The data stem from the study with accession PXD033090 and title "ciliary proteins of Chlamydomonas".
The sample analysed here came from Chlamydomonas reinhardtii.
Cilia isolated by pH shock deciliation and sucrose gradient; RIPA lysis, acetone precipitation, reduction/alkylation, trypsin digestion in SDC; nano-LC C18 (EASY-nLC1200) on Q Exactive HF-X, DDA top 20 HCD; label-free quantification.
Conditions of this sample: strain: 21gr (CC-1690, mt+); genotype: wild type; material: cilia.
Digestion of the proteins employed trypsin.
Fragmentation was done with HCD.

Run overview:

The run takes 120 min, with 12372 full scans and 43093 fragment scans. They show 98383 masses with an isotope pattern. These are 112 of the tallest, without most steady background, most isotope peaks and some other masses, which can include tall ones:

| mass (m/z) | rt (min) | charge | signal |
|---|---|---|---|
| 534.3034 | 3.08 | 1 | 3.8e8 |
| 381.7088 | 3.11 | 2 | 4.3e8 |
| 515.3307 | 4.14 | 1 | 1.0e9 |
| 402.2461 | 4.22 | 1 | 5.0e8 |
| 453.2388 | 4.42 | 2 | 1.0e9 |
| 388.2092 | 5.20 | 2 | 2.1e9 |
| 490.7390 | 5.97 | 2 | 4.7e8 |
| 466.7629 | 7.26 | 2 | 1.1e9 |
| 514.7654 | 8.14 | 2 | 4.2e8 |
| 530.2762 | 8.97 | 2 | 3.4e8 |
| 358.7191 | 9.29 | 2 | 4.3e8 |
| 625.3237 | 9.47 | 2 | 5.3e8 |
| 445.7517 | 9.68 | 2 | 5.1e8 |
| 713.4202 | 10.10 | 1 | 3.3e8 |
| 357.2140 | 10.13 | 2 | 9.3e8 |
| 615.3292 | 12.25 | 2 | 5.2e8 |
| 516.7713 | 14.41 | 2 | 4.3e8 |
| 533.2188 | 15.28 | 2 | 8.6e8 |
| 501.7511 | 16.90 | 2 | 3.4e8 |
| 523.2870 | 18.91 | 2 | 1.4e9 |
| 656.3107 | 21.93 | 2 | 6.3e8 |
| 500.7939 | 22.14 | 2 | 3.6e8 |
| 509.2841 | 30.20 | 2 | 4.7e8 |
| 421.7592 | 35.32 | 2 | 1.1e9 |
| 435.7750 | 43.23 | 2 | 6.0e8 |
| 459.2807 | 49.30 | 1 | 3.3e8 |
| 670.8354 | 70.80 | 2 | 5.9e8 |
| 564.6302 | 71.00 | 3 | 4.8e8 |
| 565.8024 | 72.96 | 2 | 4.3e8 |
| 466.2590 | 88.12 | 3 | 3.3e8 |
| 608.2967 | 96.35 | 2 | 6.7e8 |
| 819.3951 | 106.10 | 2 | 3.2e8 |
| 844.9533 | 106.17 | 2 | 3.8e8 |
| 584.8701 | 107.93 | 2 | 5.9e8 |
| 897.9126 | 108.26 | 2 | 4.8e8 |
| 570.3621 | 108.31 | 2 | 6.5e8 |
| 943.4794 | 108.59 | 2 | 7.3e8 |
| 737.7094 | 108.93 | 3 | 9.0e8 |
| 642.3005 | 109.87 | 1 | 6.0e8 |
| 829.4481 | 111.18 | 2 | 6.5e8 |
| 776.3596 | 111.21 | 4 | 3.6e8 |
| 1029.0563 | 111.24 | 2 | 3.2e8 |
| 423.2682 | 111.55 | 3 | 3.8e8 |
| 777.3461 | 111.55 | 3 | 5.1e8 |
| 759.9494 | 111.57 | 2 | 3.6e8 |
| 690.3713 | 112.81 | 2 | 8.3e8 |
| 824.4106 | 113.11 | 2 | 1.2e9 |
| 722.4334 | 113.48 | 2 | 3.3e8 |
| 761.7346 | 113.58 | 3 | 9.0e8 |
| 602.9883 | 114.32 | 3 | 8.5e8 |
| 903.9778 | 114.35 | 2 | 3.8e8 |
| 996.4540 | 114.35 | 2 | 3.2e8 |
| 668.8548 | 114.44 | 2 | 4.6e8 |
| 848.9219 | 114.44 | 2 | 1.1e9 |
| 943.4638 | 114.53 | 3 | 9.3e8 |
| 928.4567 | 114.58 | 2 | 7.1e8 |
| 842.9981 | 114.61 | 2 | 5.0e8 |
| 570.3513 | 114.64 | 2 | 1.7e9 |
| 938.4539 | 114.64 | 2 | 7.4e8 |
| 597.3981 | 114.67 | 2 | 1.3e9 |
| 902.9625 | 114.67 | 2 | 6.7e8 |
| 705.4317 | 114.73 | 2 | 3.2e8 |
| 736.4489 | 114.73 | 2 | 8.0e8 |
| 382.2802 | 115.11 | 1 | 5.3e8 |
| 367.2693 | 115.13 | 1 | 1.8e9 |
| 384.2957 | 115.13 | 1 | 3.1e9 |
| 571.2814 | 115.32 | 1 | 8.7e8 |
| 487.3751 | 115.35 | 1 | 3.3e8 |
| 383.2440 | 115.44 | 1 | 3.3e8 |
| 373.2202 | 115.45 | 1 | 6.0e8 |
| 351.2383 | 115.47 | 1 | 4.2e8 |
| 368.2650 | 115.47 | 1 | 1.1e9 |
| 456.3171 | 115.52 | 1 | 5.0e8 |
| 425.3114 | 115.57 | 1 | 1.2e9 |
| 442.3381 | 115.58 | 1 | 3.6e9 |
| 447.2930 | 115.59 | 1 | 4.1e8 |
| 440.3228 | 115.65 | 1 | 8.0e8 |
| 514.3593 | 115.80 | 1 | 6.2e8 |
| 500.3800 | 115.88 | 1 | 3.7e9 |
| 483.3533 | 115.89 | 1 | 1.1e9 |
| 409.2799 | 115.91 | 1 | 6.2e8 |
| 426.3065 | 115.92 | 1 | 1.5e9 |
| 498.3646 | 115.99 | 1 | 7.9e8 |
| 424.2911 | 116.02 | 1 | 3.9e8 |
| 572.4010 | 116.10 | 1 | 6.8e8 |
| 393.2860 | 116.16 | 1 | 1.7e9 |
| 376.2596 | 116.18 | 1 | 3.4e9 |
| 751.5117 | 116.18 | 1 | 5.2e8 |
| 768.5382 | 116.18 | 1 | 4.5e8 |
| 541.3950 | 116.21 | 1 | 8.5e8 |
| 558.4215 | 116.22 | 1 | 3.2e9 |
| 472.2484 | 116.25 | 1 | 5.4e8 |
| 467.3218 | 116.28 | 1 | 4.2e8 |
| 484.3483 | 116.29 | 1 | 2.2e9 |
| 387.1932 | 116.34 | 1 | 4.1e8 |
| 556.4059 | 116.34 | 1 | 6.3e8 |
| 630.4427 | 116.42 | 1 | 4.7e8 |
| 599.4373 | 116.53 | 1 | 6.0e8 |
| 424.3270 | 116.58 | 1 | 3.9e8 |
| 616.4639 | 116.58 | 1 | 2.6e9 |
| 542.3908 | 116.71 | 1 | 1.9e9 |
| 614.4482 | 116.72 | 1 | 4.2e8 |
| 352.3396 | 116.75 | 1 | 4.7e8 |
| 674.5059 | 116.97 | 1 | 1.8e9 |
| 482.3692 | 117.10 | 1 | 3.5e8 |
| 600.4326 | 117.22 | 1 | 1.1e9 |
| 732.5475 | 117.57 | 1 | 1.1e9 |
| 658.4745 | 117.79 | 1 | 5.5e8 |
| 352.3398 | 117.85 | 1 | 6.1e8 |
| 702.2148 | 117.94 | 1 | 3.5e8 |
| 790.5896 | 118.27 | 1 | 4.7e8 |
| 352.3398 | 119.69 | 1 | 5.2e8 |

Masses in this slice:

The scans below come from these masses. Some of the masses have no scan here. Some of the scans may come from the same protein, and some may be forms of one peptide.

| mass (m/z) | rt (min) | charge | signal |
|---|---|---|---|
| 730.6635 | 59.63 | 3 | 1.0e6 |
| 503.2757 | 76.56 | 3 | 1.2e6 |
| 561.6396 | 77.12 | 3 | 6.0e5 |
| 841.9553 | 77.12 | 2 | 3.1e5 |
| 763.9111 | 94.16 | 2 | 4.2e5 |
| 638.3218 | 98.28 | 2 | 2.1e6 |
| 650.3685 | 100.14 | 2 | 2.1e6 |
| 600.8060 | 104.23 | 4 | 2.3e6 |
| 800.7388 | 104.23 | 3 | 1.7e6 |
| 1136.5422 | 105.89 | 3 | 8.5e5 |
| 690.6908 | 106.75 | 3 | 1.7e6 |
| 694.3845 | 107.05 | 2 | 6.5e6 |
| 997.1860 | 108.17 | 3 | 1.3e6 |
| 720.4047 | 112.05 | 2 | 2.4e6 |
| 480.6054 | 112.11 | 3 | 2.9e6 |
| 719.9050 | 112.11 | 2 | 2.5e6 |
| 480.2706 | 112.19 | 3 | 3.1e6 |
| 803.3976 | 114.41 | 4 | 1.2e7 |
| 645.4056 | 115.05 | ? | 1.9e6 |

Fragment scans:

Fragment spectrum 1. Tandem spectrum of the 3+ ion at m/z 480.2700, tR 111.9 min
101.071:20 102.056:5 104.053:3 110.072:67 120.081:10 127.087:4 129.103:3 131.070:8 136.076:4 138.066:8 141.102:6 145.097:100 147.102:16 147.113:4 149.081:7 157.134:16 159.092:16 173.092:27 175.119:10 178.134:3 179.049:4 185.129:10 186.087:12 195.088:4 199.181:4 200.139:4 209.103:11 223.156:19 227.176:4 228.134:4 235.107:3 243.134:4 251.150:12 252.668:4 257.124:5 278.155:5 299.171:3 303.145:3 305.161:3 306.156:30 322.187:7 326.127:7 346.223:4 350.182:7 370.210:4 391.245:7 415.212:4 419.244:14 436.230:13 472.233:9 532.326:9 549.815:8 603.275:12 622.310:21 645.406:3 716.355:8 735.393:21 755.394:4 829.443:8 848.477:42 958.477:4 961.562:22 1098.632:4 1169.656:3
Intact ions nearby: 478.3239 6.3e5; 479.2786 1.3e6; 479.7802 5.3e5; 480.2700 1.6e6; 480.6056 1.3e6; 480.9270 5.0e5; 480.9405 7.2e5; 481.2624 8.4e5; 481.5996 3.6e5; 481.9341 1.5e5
What it could be:
1. TAPAHILLWNFR 99%
Protein: Uncharacterized protein (CHLRE_16g674515v5, A8J3B6)
Marked peaks: a2 at 145.10, imm(H) at 110.07, y6 at 848.48, internal PAH at 306.16, b2 at 173.09, y7 at 961.56, y5 at 735.39, y4 at 622.31, internal HI-CO at 223.16, imm(W) at 159.09, y3 at 436.23, internal HI at 251.15, internal AH at 209.10, y1 at 175.12, imm(F) at 120.08, internal PAHIL at 532.33, y8++ at 549.82, y2 at 322.19, internal IL-CO at 199.18, internal IL at 227.18, y2-NH3 at 305.16, internal PAHILL at 645.41, y9 at 1169.66, y4-NH3++ at 303.15

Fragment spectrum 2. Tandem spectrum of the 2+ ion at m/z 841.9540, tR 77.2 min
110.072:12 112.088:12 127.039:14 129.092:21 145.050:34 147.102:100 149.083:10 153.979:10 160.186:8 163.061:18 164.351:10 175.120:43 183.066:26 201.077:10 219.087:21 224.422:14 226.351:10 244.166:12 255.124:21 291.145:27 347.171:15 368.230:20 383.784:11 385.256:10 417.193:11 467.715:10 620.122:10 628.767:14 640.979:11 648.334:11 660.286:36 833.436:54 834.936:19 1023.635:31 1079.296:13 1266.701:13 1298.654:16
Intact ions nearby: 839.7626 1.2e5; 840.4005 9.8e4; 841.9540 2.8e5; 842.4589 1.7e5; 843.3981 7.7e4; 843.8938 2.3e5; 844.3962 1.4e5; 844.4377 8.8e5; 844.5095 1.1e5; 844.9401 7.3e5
What it could be:
1. RMEQDVAVQAVAPLR 90%
Protein: Uncharacterized protein (CHLRE_16g674515v5, A8J3B6)
Marked peaks: precursor-NH3++ at 833.44, y1 at 175.12, b5 at 660.29, y10 at 1023.64, y3-NH3 at 368.23, b12 at 1298.65, imm(R-NH3) at 112.09, b3 at 417.19, y3 at 385.26

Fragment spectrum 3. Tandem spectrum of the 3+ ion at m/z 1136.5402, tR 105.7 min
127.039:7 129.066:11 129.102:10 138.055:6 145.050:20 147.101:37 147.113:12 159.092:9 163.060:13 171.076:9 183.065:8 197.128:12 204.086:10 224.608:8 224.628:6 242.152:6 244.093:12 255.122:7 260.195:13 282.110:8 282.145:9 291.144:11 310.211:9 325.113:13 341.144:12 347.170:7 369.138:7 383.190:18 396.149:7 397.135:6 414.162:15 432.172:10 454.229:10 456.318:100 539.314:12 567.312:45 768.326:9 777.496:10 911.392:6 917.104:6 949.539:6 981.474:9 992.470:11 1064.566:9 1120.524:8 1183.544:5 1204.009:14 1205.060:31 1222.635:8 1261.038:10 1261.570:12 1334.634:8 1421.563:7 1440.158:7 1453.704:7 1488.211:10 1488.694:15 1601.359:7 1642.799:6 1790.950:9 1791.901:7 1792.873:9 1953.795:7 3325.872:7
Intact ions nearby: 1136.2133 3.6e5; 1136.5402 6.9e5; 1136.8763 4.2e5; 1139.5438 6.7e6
What it could be:
1. GADSTPPSTALPGGGGGGGGVDSTSGSSADGDAHIPVIK isolated at M+1 90%
Protein: Uncharacterized protein (CHLRE_16g674515v5, A8J3B6)
Marked peaks: y4 at 456.32, internal PPSTAL at 567.31, y28++ at 1205.06, internal STPP at 383.19, b5-H2O at 414.16, y2 at 260.20, b3 at 244.09, y1 at 147.11, b2 at 129.07, b5 at 432.17, y34++ at 1488.21, y1-H2O at 129.10, y7 at 777.50, internal PPSTA at 454.23, y10 at 1064.57, internal PPS at 282.15, internal IPV at 310.21, y12 at 1222.64, y15 at 1453.70, y9 at 949.54

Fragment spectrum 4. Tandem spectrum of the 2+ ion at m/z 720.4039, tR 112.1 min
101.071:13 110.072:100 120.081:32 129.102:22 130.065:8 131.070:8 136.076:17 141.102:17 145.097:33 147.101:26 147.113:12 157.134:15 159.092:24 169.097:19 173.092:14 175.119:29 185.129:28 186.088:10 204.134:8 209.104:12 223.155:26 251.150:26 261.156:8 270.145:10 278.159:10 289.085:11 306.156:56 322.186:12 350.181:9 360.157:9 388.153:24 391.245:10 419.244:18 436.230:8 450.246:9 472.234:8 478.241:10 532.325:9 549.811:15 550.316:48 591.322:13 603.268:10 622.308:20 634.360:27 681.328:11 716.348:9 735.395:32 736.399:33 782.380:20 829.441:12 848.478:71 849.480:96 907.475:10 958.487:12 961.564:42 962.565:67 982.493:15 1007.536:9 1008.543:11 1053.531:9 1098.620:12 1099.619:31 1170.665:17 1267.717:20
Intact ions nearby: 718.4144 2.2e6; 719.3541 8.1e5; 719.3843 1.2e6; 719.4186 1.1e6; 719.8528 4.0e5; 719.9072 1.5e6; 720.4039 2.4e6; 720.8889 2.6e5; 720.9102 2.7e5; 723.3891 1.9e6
What it could be:
1. TAPAHILLWNFR isolated at M+1 99%
Protein: Uncharacterized protein (CHLRE_16g674515v5, A8J3B6)
Marked peaks: imm(H) at 110.07, y6 isotope at 849.48, y6 at 848.48, y7 isotope at 962.57, internal PAH at 306.16, y8++ isotope at 550.32, y7 at 961.56, a2 at 145.10, y5 isotope at 736.40, imm(F) at 120.08, y5 at 735.40, y8 isotope at 1099.62, y1 at 175.12, imm(W) at 159.09, y4 at 622.31, y8++ at 549.81, b2 at 173.09, b6 at 591.32, y8 at 1098.62, y2 at 322.19, b3 at 270.15, b5 at 478.24, internal PAHIL at 532.33, a5 at 450.25, y3 at 436.23

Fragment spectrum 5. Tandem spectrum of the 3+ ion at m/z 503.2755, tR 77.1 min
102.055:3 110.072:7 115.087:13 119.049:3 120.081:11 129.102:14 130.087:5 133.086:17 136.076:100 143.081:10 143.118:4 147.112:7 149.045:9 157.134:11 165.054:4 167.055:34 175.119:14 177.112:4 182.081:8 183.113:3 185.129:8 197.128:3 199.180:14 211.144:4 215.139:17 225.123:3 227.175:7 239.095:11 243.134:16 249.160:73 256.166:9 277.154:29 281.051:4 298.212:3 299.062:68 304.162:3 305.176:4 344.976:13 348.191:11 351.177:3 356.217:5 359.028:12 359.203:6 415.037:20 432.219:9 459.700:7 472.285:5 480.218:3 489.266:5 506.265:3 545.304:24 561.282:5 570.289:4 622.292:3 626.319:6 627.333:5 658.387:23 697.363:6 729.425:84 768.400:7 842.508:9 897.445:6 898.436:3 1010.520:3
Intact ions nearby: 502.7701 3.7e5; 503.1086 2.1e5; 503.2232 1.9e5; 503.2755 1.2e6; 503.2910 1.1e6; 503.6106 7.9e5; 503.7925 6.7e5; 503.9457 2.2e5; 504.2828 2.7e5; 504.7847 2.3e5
What it could be:
1. AALLELEAAHAAAEK 90%
Protein: Uncharacterized protein (CHLRE_16g674515v5, A8J3B6)
Marked peaks: y1-H2O at 129.10, a2 at 115.09, b2 at 143.08, b3 at 256.17, y1 at 147.11, imm(H) at 110.07, y8 at 768.40, y7 at 697.36, y9 at 897.45, y1-NH3 at 130.09, y11-H2O++ at 561.28, y5 at 489.27, y11++ at 570.29, imm(E) at 102.06, y10 at 1010.52
Another precursor seems to contribute: YLALLQER (2+, m/z 503.29): y1 at 175.12, b2 at 277.15, y2 at 304.16, b3 at 348.19, y3 at 432.22, y4 at 545.30, y5 at 658.39, y6 at 729.43, y7 at 842.51

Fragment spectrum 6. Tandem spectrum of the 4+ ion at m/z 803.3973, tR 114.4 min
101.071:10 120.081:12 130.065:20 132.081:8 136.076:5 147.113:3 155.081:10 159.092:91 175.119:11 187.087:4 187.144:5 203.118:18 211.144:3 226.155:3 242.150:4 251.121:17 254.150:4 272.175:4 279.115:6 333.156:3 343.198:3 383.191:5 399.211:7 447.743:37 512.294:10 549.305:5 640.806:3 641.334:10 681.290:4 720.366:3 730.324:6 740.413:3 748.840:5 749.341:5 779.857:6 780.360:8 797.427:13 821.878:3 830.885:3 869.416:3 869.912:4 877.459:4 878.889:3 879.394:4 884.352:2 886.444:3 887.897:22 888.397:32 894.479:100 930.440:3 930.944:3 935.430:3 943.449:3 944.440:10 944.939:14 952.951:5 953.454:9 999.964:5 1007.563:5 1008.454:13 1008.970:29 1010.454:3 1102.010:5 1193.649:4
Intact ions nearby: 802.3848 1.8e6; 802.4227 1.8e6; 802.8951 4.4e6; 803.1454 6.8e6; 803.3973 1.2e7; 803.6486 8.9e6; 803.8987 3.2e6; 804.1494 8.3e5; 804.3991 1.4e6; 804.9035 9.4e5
What it could be:
1. FMTDTQFSHHQVVTDLQWLPGVEISHR isolated at M+2 80%
2. FMTDTQFSHHQVVTDLQ(deam)WLPGVEISHR isolated at M+1 15%
The extra dalton could be deamidation or an isotope peak.
Protein: Uncharacterized protein (CHLRE_16g674515v5, A8J3B6)
Marked peaks, assuming the first: y8 at 894.48, imm(W) at 159.09, y8++ at 447.74, b15++ isotope at 888.40, b15++ at 887.90, a2 at 251.12, b16++ isotope at 944.94, y7 at 797.43, imm(F) at 120.08, y1 at 175.12, y4 at 512.29, b16++ at 944.44, y5 at 641.33, imm(Q) at 101.07, internal PG at 155.08, b13++ isotope at 780.36, y3 at 399.21, b13++ at 779.86, b12++ at 730.32, b2 at 279.12, b17-NH3++ at 999.96, y9 at 1007.56, internal PGVE at 383.19, y8-NH3 at 877.46, internal PGV at 254.15, b15-H2O++ isotope at 879.39, internal LQ at 242.15, y10 at 1193.65, y6 at 740.41, internal LP at 211.14, b16-H2O++ at 935.43, b15-H2O++ at 878.89, b14-NH3++ at 821.88

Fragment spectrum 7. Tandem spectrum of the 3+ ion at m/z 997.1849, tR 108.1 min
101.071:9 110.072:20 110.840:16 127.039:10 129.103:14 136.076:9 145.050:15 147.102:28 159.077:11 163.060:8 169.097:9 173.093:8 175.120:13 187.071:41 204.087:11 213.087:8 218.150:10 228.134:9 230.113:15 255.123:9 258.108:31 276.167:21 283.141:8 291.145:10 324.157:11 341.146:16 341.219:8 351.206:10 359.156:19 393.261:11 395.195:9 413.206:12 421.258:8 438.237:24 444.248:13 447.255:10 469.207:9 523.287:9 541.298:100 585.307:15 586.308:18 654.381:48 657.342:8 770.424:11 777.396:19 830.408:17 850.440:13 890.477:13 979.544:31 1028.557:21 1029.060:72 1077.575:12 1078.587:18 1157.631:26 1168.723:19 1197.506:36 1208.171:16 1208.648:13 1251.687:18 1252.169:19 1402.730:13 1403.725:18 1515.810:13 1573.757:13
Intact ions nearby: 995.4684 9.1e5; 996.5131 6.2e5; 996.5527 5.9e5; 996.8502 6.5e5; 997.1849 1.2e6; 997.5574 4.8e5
What it could be:
1. DAATQSTGTVPPRPAVTQ(deam)TEPLDLPPEAK isolated at M+1 55%
2. DAATQSTGTVPPRPAVTQTEPLDLPPEAK isolated at M+2 35%
The extra dalton could be deamidation or an isotope peak.
Protein: Uncharacterized protein (CHLRE_16g674515v5, A8J3B6)
Marked peaks, assuming the first: y5 at 541.30, y19++ at 1029.06, y6 at 654.38, b2 at 187.07, b3 at 258.11, y9 at 979.54, y22++ at 1157.63, b4 at 359.16, y20++ at 1078.59, b4-H2O at 341.15, a3 at 230.11, y1-H2O at 129.10, y4 at 444.25, a2 at 159.08, internal PPE at 324.16, y2 at 218.15, internal PA at 169.10, b5-H2O at 469.21, imm(Q) at 101.07, internal PPEA at 395.20, y5-H2O at 523.29, internal AT at 173.09

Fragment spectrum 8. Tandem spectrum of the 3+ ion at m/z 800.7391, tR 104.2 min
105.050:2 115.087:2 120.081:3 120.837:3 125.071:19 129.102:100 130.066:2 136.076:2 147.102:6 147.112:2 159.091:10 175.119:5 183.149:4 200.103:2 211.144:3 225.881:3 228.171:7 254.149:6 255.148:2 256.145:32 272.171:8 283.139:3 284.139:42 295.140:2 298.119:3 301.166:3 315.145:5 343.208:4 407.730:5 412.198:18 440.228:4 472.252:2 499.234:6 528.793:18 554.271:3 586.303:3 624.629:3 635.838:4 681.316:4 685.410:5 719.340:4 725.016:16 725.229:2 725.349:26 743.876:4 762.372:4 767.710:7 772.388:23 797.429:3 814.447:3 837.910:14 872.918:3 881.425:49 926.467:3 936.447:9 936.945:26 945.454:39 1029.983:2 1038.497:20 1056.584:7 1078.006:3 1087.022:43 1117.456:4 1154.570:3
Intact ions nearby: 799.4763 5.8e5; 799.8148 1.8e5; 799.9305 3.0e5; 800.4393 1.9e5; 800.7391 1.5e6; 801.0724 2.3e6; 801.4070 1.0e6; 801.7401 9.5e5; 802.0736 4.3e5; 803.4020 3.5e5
What it could be:
1. VKPWQSMGSEVDIEEASVRPR 99%
Protein: Uncharacterized protein (CHLRE_16g674515v5, A8J3B6)
Marked peaks: y16++ at 881.43, y19++ at 1087.02, internal PW at 284.14, y17++ at 945.45, internal PW-CO at 256.15, y19+++ isotope at 725.35, y17-NH3++ at 936.95, y14++ at 772.39, y18++ at 1038.50, y9++ at 528.79, internal PWQ at 412.20, y19+++ at 725.02, y15++ at 837.91, imm(W) at 159.09, y17-H2O++ at 936.45, y2 at 272.17, y20+++ at 767.71, y9 at 1056.58, b2 at 228.17, internal PWQS at 499.23, y6 at 685.41, y7++ at 407.73, y1 at 175.12, internal WQ at 315.15, y11++ at 635.84, y6++ at 343.21, y13++ at 743.88, y16-NH3++ at 872.92, y19-H2O++ at 1078.01, y7 at 814.45, y7-NH3 at 797.43, y10++ at 586.30, b2-NH3 at 211.14, y8-NH3 at 926.47, y10-NH3 at 1154.57, y8++ at 472.25, y18-NH3++ at 1029.98, y2-NH3 at 255.15

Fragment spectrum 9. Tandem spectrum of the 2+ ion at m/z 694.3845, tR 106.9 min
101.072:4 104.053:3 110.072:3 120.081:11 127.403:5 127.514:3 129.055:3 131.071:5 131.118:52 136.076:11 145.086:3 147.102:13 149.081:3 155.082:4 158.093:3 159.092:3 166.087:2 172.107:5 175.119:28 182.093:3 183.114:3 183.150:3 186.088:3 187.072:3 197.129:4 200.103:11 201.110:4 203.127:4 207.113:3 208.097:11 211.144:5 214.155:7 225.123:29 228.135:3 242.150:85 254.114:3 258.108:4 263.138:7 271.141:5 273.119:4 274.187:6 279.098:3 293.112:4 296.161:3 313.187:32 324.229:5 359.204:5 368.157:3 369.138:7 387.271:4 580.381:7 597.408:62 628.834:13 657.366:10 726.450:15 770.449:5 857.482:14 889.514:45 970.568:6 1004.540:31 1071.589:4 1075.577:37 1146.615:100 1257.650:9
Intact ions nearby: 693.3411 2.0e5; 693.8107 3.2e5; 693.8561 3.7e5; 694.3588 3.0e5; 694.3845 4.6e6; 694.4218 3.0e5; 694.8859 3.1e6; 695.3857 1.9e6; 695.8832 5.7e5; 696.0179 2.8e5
What it could be:
1. IQAADYEPLLVR 99%
Protein: Uncharacterized protein (CHLRE_16g674515v5, A8J3B6)
Marked peaks: y10 at 1146.62, b2 at 242.15, y5 at 597.41, y7 at 889.51, y9 at 1075.58, b3 at 313.19, y8 at 1004.54, b2-NH3 at 225.12, y1 at 175.12, y6 at 726.45, y11-H2O++ at 628.83, internal QA at 200.10, imm(Y) at 136.08, y11-NH3 at 1257.65, a2 at 214.16, y5-NH3 at 580.38, y2 at 274.19, internal PLL at 324.23, internal QAA at 271.14, internal QA-CO at 172.11, internal PL at 211.14, internal AAD at 258.11, imm(Q) at 101.07, internal YE at 293.11, y3 at 387.27, b3-NH3 at 296.16, internal PL-CO at 183.15, internal AD at 187.07, y1-NH3 at 158.09, internal DY at 279.10

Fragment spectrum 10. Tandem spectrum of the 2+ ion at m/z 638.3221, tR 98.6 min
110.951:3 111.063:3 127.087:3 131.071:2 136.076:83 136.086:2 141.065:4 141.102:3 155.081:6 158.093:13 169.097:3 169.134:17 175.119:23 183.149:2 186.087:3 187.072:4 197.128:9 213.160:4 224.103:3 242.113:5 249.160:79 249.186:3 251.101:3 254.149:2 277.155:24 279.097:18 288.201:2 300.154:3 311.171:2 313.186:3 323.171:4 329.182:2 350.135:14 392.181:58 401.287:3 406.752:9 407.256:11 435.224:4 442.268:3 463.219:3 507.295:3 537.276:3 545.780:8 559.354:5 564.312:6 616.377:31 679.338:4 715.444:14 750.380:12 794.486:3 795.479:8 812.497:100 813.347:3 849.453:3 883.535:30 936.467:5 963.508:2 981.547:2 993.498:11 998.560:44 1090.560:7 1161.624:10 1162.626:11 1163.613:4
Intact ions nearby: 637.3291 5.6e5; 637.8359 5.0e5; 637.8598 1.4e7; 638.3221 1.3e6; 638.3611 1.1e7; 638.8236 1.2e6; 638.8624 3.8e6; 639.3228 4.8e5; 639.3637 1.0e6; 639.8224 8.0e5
What it could be:
1. NAPGSVADFLER 90%
Protein: Uncharacterized protein (CHLRE_16g674515v5, A8J3B6)
Marked peaks: y1 at 175.12, a2 at 158.09, y6 at 750.38, y9 at 993.50, y10++ at 545.78, y10 at 1090.56, y4 at 564.31, y8 at 936.47, y5 at 679.34, y7 at 849.45, b2 at 186.09, y10-NH3++ at 537.28
Another precursor seems to contribute: IYDAPVGGTLLR (2+, m/z 637.86): b2 at 277.16, y2 at 288.20, b3 at 392.18, y3 at 401.29, b4 at 463.22, y5 at 559.35, y6 at 616.38, y7 at 715.44, y8 at 812.50, y9 at 883.54, y10 at 998.56, y11 at 1161.62

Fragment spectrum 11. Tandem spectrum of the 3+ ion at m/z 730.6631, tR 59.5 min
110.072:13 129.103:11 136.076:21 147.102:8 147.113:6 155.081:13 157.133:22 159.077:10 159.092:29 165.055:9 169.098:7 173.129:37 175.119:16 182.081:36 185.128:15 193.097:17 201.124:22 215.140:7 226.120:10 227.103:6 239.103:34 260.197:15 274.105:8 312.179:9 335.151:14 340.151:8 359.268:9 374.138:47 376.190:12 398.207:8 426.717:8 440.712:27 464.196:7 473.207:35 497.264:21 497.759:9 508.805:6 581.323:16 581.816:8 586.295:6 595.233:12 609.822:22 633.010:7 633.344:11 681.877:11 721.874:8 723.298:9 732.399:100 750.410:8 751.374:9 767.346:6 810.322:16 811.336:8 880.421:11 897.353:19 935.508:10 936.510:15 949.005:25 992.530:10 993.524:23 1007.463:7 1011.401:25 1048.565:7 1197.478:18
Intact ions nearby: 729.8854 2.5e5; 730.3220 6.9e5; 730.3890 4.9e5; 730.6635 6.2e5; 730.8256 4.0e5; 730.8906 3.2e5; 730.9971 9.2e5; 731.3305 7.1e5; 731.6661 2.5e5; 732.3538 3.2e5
What it could be:
1. LADKDAHELWNSSQMEC(cam)R 99%
Protein: Uncharacterized protein (CHLRE_16g674515v5, A8J3B6)
Marked peaks: imm(W) at 159.09, b8++ at 440.71, y8 at 1011.40, a2 at 157.13, y7 at 897.35, y9 at 1197.48, y1 at 175.12, y6 at 810.32, b2 at 185.13, y2 at 335.15, imm(H) at 110.07, y4 at 595.23, b7++ at 376.19, b8 at 880.42, b7 at 751.37, y5 at 723.30, y3 at 464.20

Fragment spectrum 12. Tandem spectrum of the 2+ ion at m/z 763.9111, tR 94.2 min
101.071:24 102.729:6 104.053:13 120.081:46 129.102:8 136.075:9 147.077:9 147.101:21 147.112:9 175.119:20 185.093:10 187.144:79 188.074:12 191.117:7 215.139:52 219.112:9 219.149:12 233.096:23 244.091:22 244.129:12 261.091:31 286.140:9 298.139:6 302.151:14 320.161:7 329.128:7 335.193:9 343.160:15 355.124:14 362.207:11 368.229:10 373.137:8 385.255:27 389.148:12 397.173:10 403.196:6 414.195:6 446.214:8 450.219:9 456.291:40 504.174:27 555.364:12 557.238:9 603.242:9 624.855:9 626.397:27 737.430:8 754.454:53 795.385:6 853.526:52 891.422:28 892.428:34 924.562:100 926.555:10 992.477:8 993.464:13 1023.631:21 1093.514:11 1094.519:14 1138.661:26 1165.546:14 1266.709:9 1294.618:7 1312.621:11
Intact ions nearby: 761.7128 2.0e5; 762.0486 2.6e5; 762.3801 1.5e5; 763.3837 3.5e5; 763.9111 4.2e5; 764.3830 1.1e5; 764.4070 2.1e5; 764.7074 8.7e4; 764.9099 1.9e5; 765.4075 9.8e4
Against scan 2, the neutral mass is about 156.09 Da lighter. Shared peaks include scan 2's y1, y3 and y10.
What it could be:
1. MEQDVAVQAVAPLR 90%
Protein: Uncharacterized protein (CHLRE_16g674515v5, A8J3B6)
Marked peaks: y9 at 924.56, y7 at 754.45, y8 at 853.53, y4 at 456.29, b2 at 261.09, y3 at 385.26, y6 at 626.40, b4 at 504.17, y11 at 1138.66, imm(Q) at 101.07, a2 at 233.10, internal QD at 244.09, y10 at 1023.63, y1 at 175.12, internal QDV at 343.16, internal EQD-H2O at 355.12, imm(M) at 104.05, b3 at 389.15, y5 at 555.36, y3-NH3 at 368.23, b5 at 603.24, y12 at 1266.71, y12-H2O++ at 624.86, internal DVA at 286.14, y7-NH3 at 737.43, internal EQD at 373.14, internal QDVA at 414.20
Another precursor seems to contribute: TLFATTPC(cam)ALDSTK (2+, m/z 763.38): y1 at 147.11, b2 at 215.14, y3 at 335.19, b3 at 362.21, y4 at 450.22, y8 at 891.42, y10 at 1093.51

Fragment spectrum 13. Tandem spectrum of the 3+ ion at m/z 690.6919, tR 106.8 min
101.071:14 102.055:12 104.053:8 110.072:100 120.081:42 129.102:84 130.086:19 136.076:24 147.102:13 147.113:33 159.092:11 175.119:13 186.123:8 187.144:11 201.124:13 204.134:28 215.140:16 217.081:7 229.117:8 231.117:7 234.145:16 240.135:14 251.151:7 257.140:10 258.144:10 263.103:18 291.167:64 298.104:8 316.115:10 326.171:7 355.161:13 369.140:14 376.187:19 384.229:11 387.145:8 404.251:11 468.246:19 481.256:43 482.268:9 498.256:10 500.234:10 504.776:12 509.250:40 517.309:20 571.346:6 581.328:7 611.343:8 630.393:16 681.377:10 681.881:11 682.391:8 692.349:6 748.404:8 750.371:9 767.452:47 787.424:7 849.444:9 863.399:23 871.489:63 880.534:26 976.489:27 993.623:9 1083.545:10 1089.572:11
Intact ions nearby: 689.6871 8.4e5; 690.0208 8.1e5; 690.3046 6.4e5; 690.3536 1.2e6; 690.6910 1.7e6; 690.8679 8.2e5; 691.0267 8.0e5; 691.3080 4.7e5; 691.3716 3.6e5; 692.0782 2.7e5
What it could be:
1. KETLVSEAQSFTHLTYSK isolated at M+1 99%
Protein: Uncharacterized protein (CHLRE_16g674515v5, A8J3B6)
Marked peaks: imm(H) at 110.07, y1-H2O at 129.10, imm(F) at 120.08, y1 at 147.11, imm(Y) at 136.08, y1-NH3 at 130.09, y2 at 234.15, imm(Q) at 101.07, b2-H2O at 240.14, imm(E) at 102.06, y4 at 498.26, b2 at 258.14, y9 at 1083.55, y7 at 849.44, y5 at 611.34, y6 at 748.40, b7 at 787.42, b5 at 571.35

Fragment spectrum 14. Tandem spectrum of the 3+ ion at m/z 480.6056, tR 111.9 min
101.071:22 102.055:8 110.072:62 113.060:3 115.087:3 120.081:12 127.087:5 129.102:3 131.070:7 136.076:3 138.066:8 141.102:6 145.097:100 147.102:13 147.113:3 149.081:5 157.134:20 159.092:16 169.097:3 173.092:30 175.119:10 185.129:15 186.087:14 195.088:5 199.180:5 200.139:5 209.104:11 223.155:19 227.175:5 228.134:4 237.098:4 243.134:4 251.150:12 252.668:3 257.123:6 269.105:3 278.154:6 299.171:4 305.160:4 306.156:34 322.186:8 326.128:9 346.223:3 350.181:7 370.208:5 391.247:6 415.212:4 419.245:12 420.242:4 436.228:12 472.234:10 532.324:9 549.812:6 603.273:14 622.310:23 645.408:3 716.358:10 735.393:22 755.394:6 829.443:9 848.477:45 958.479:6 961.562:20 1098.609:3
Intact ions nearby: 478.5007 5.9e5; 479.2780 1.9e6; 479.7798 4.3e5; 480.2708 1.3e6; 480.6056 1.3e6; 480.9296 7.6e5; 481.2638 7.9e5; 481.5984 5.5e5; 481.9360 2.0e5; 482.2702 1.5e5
What it could be:
1. TAPAHILLWNFR isolated at M+1 99%
Protein: Uncharacterized protein (CHLRE_16g674515v5, A8J3B6)
Marked peaks: a2 at 145.10, imm(H) at 110.07, y6 at 848.48, internal PAH at 306.16, b2 at 173.09, y4 at 622.31, y5 at 735.39, y7 at 961.56, internal HI-CO at 223.16, imm(W) at 159.09, imm(F) at 120.08, internal HI at 251.15, y3 at 436.23, internal AH at 209.10, y1 at 175.12, internal PAHIL at 532.32, y2 at 322.19, internal AP-CO at 141.10, y8++ at 549.81, internal IL-CO at 199.18, internal IL at 227.18, y2-NH3 at 305.16, internal PAHILL at 645.41, internal AP at 169.10

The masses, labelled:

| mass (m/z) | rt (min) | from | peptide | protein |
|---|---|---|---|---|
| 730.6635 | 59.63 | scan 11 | LADKDAHELWNSSQMEC(cam)R | Uncharacterized protein (A8J3B6) |
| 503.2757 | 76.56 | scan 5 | AALLELEAAHAAAEK | Uncharacterized protein (A8J3B6) |
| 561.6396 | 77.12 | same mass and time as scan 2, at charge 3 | RMEQDVAVQAVAPLR | Uncharacterized protein (A8J3B6) |
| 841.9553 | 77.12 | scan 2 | RMEQDVAVQAVAPLR | Uncharacterized protein (A8J3B6) |
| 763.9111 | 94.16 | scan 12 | MEQDVAVQAVAPLR | Uncharacterized protein (A8J3B6) |
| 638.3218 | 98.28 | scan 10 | NAPGSVADFLER | Uncharacterized protein (A8J3B6) |
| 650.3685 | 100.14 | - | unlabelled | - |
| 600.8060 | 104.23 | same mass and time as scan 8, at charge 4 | VKPWQSMGSEVDIEEASVRPR | Uncharacterized protein (A8J3B6) |
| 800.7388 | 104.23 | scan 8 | VKPWQSMGSEVDIEEASVRPR | Uncharacterized protein (A8J3B6) |
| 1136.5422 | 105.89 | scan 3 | GADSTPPSTALPGGGGGGGGVDSTSGSSADGDAHIPVIK isolated at M+1 | Uncharacterized protein (A8J3B6) |
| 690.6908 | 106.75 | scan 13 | KETLVSEAQSFTHLTYSK isolated at M+1 | Uncharacterized protein (A8J3B6) |
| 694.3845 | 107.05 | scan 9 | IQAADYEPLLVR | Uncharacterized protein (A8J3B6) |
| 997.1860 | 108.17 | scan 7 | DAATQSTGTVPPRPAVTQ(deam)TEPLDLPPEAK isolated at M+1 (uncertain) | Uncharacterized protein (A8J3B6) |
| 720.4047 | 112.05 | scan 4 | TAPAHILLWNFR isolated at M+1 | Uncharacterized protein (A8J3B6) |
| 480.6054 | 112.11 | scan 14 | TAPAHILLWNFR isolated at M+1 | Uncharacterized protein (A8J3B6) |
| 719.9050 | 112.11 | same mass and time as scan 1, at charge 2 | TAPAHILLWNFR | Uncharacterized protein (A8J3B6) |
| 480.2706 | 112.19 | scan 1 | TAPAHILLWNFR | Uncharacterized protein (A8J3B6) |
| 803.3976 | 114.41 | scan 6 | FMTDTQFSHHQVVTDLQWLPGVEISHR isolated at M+2 (uncertain) | Uncharacterized protein (A8J3B6) |
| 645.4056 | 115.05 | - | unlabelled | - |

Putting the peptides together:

- Scans 1, 2, 3, 4, 5, 6, 7, 8, 9, 10, 11, 12, 13 and 14: 12 peptides of Uncharacterized protein (CHLRE_16g674515v5, A8J3B6). These scans cover residues 202-213, 249-263, 274-294, 316-333, 344-387, 396-407, 445-462, 499-510, 586-624 and 627-653 of its 1024 residues.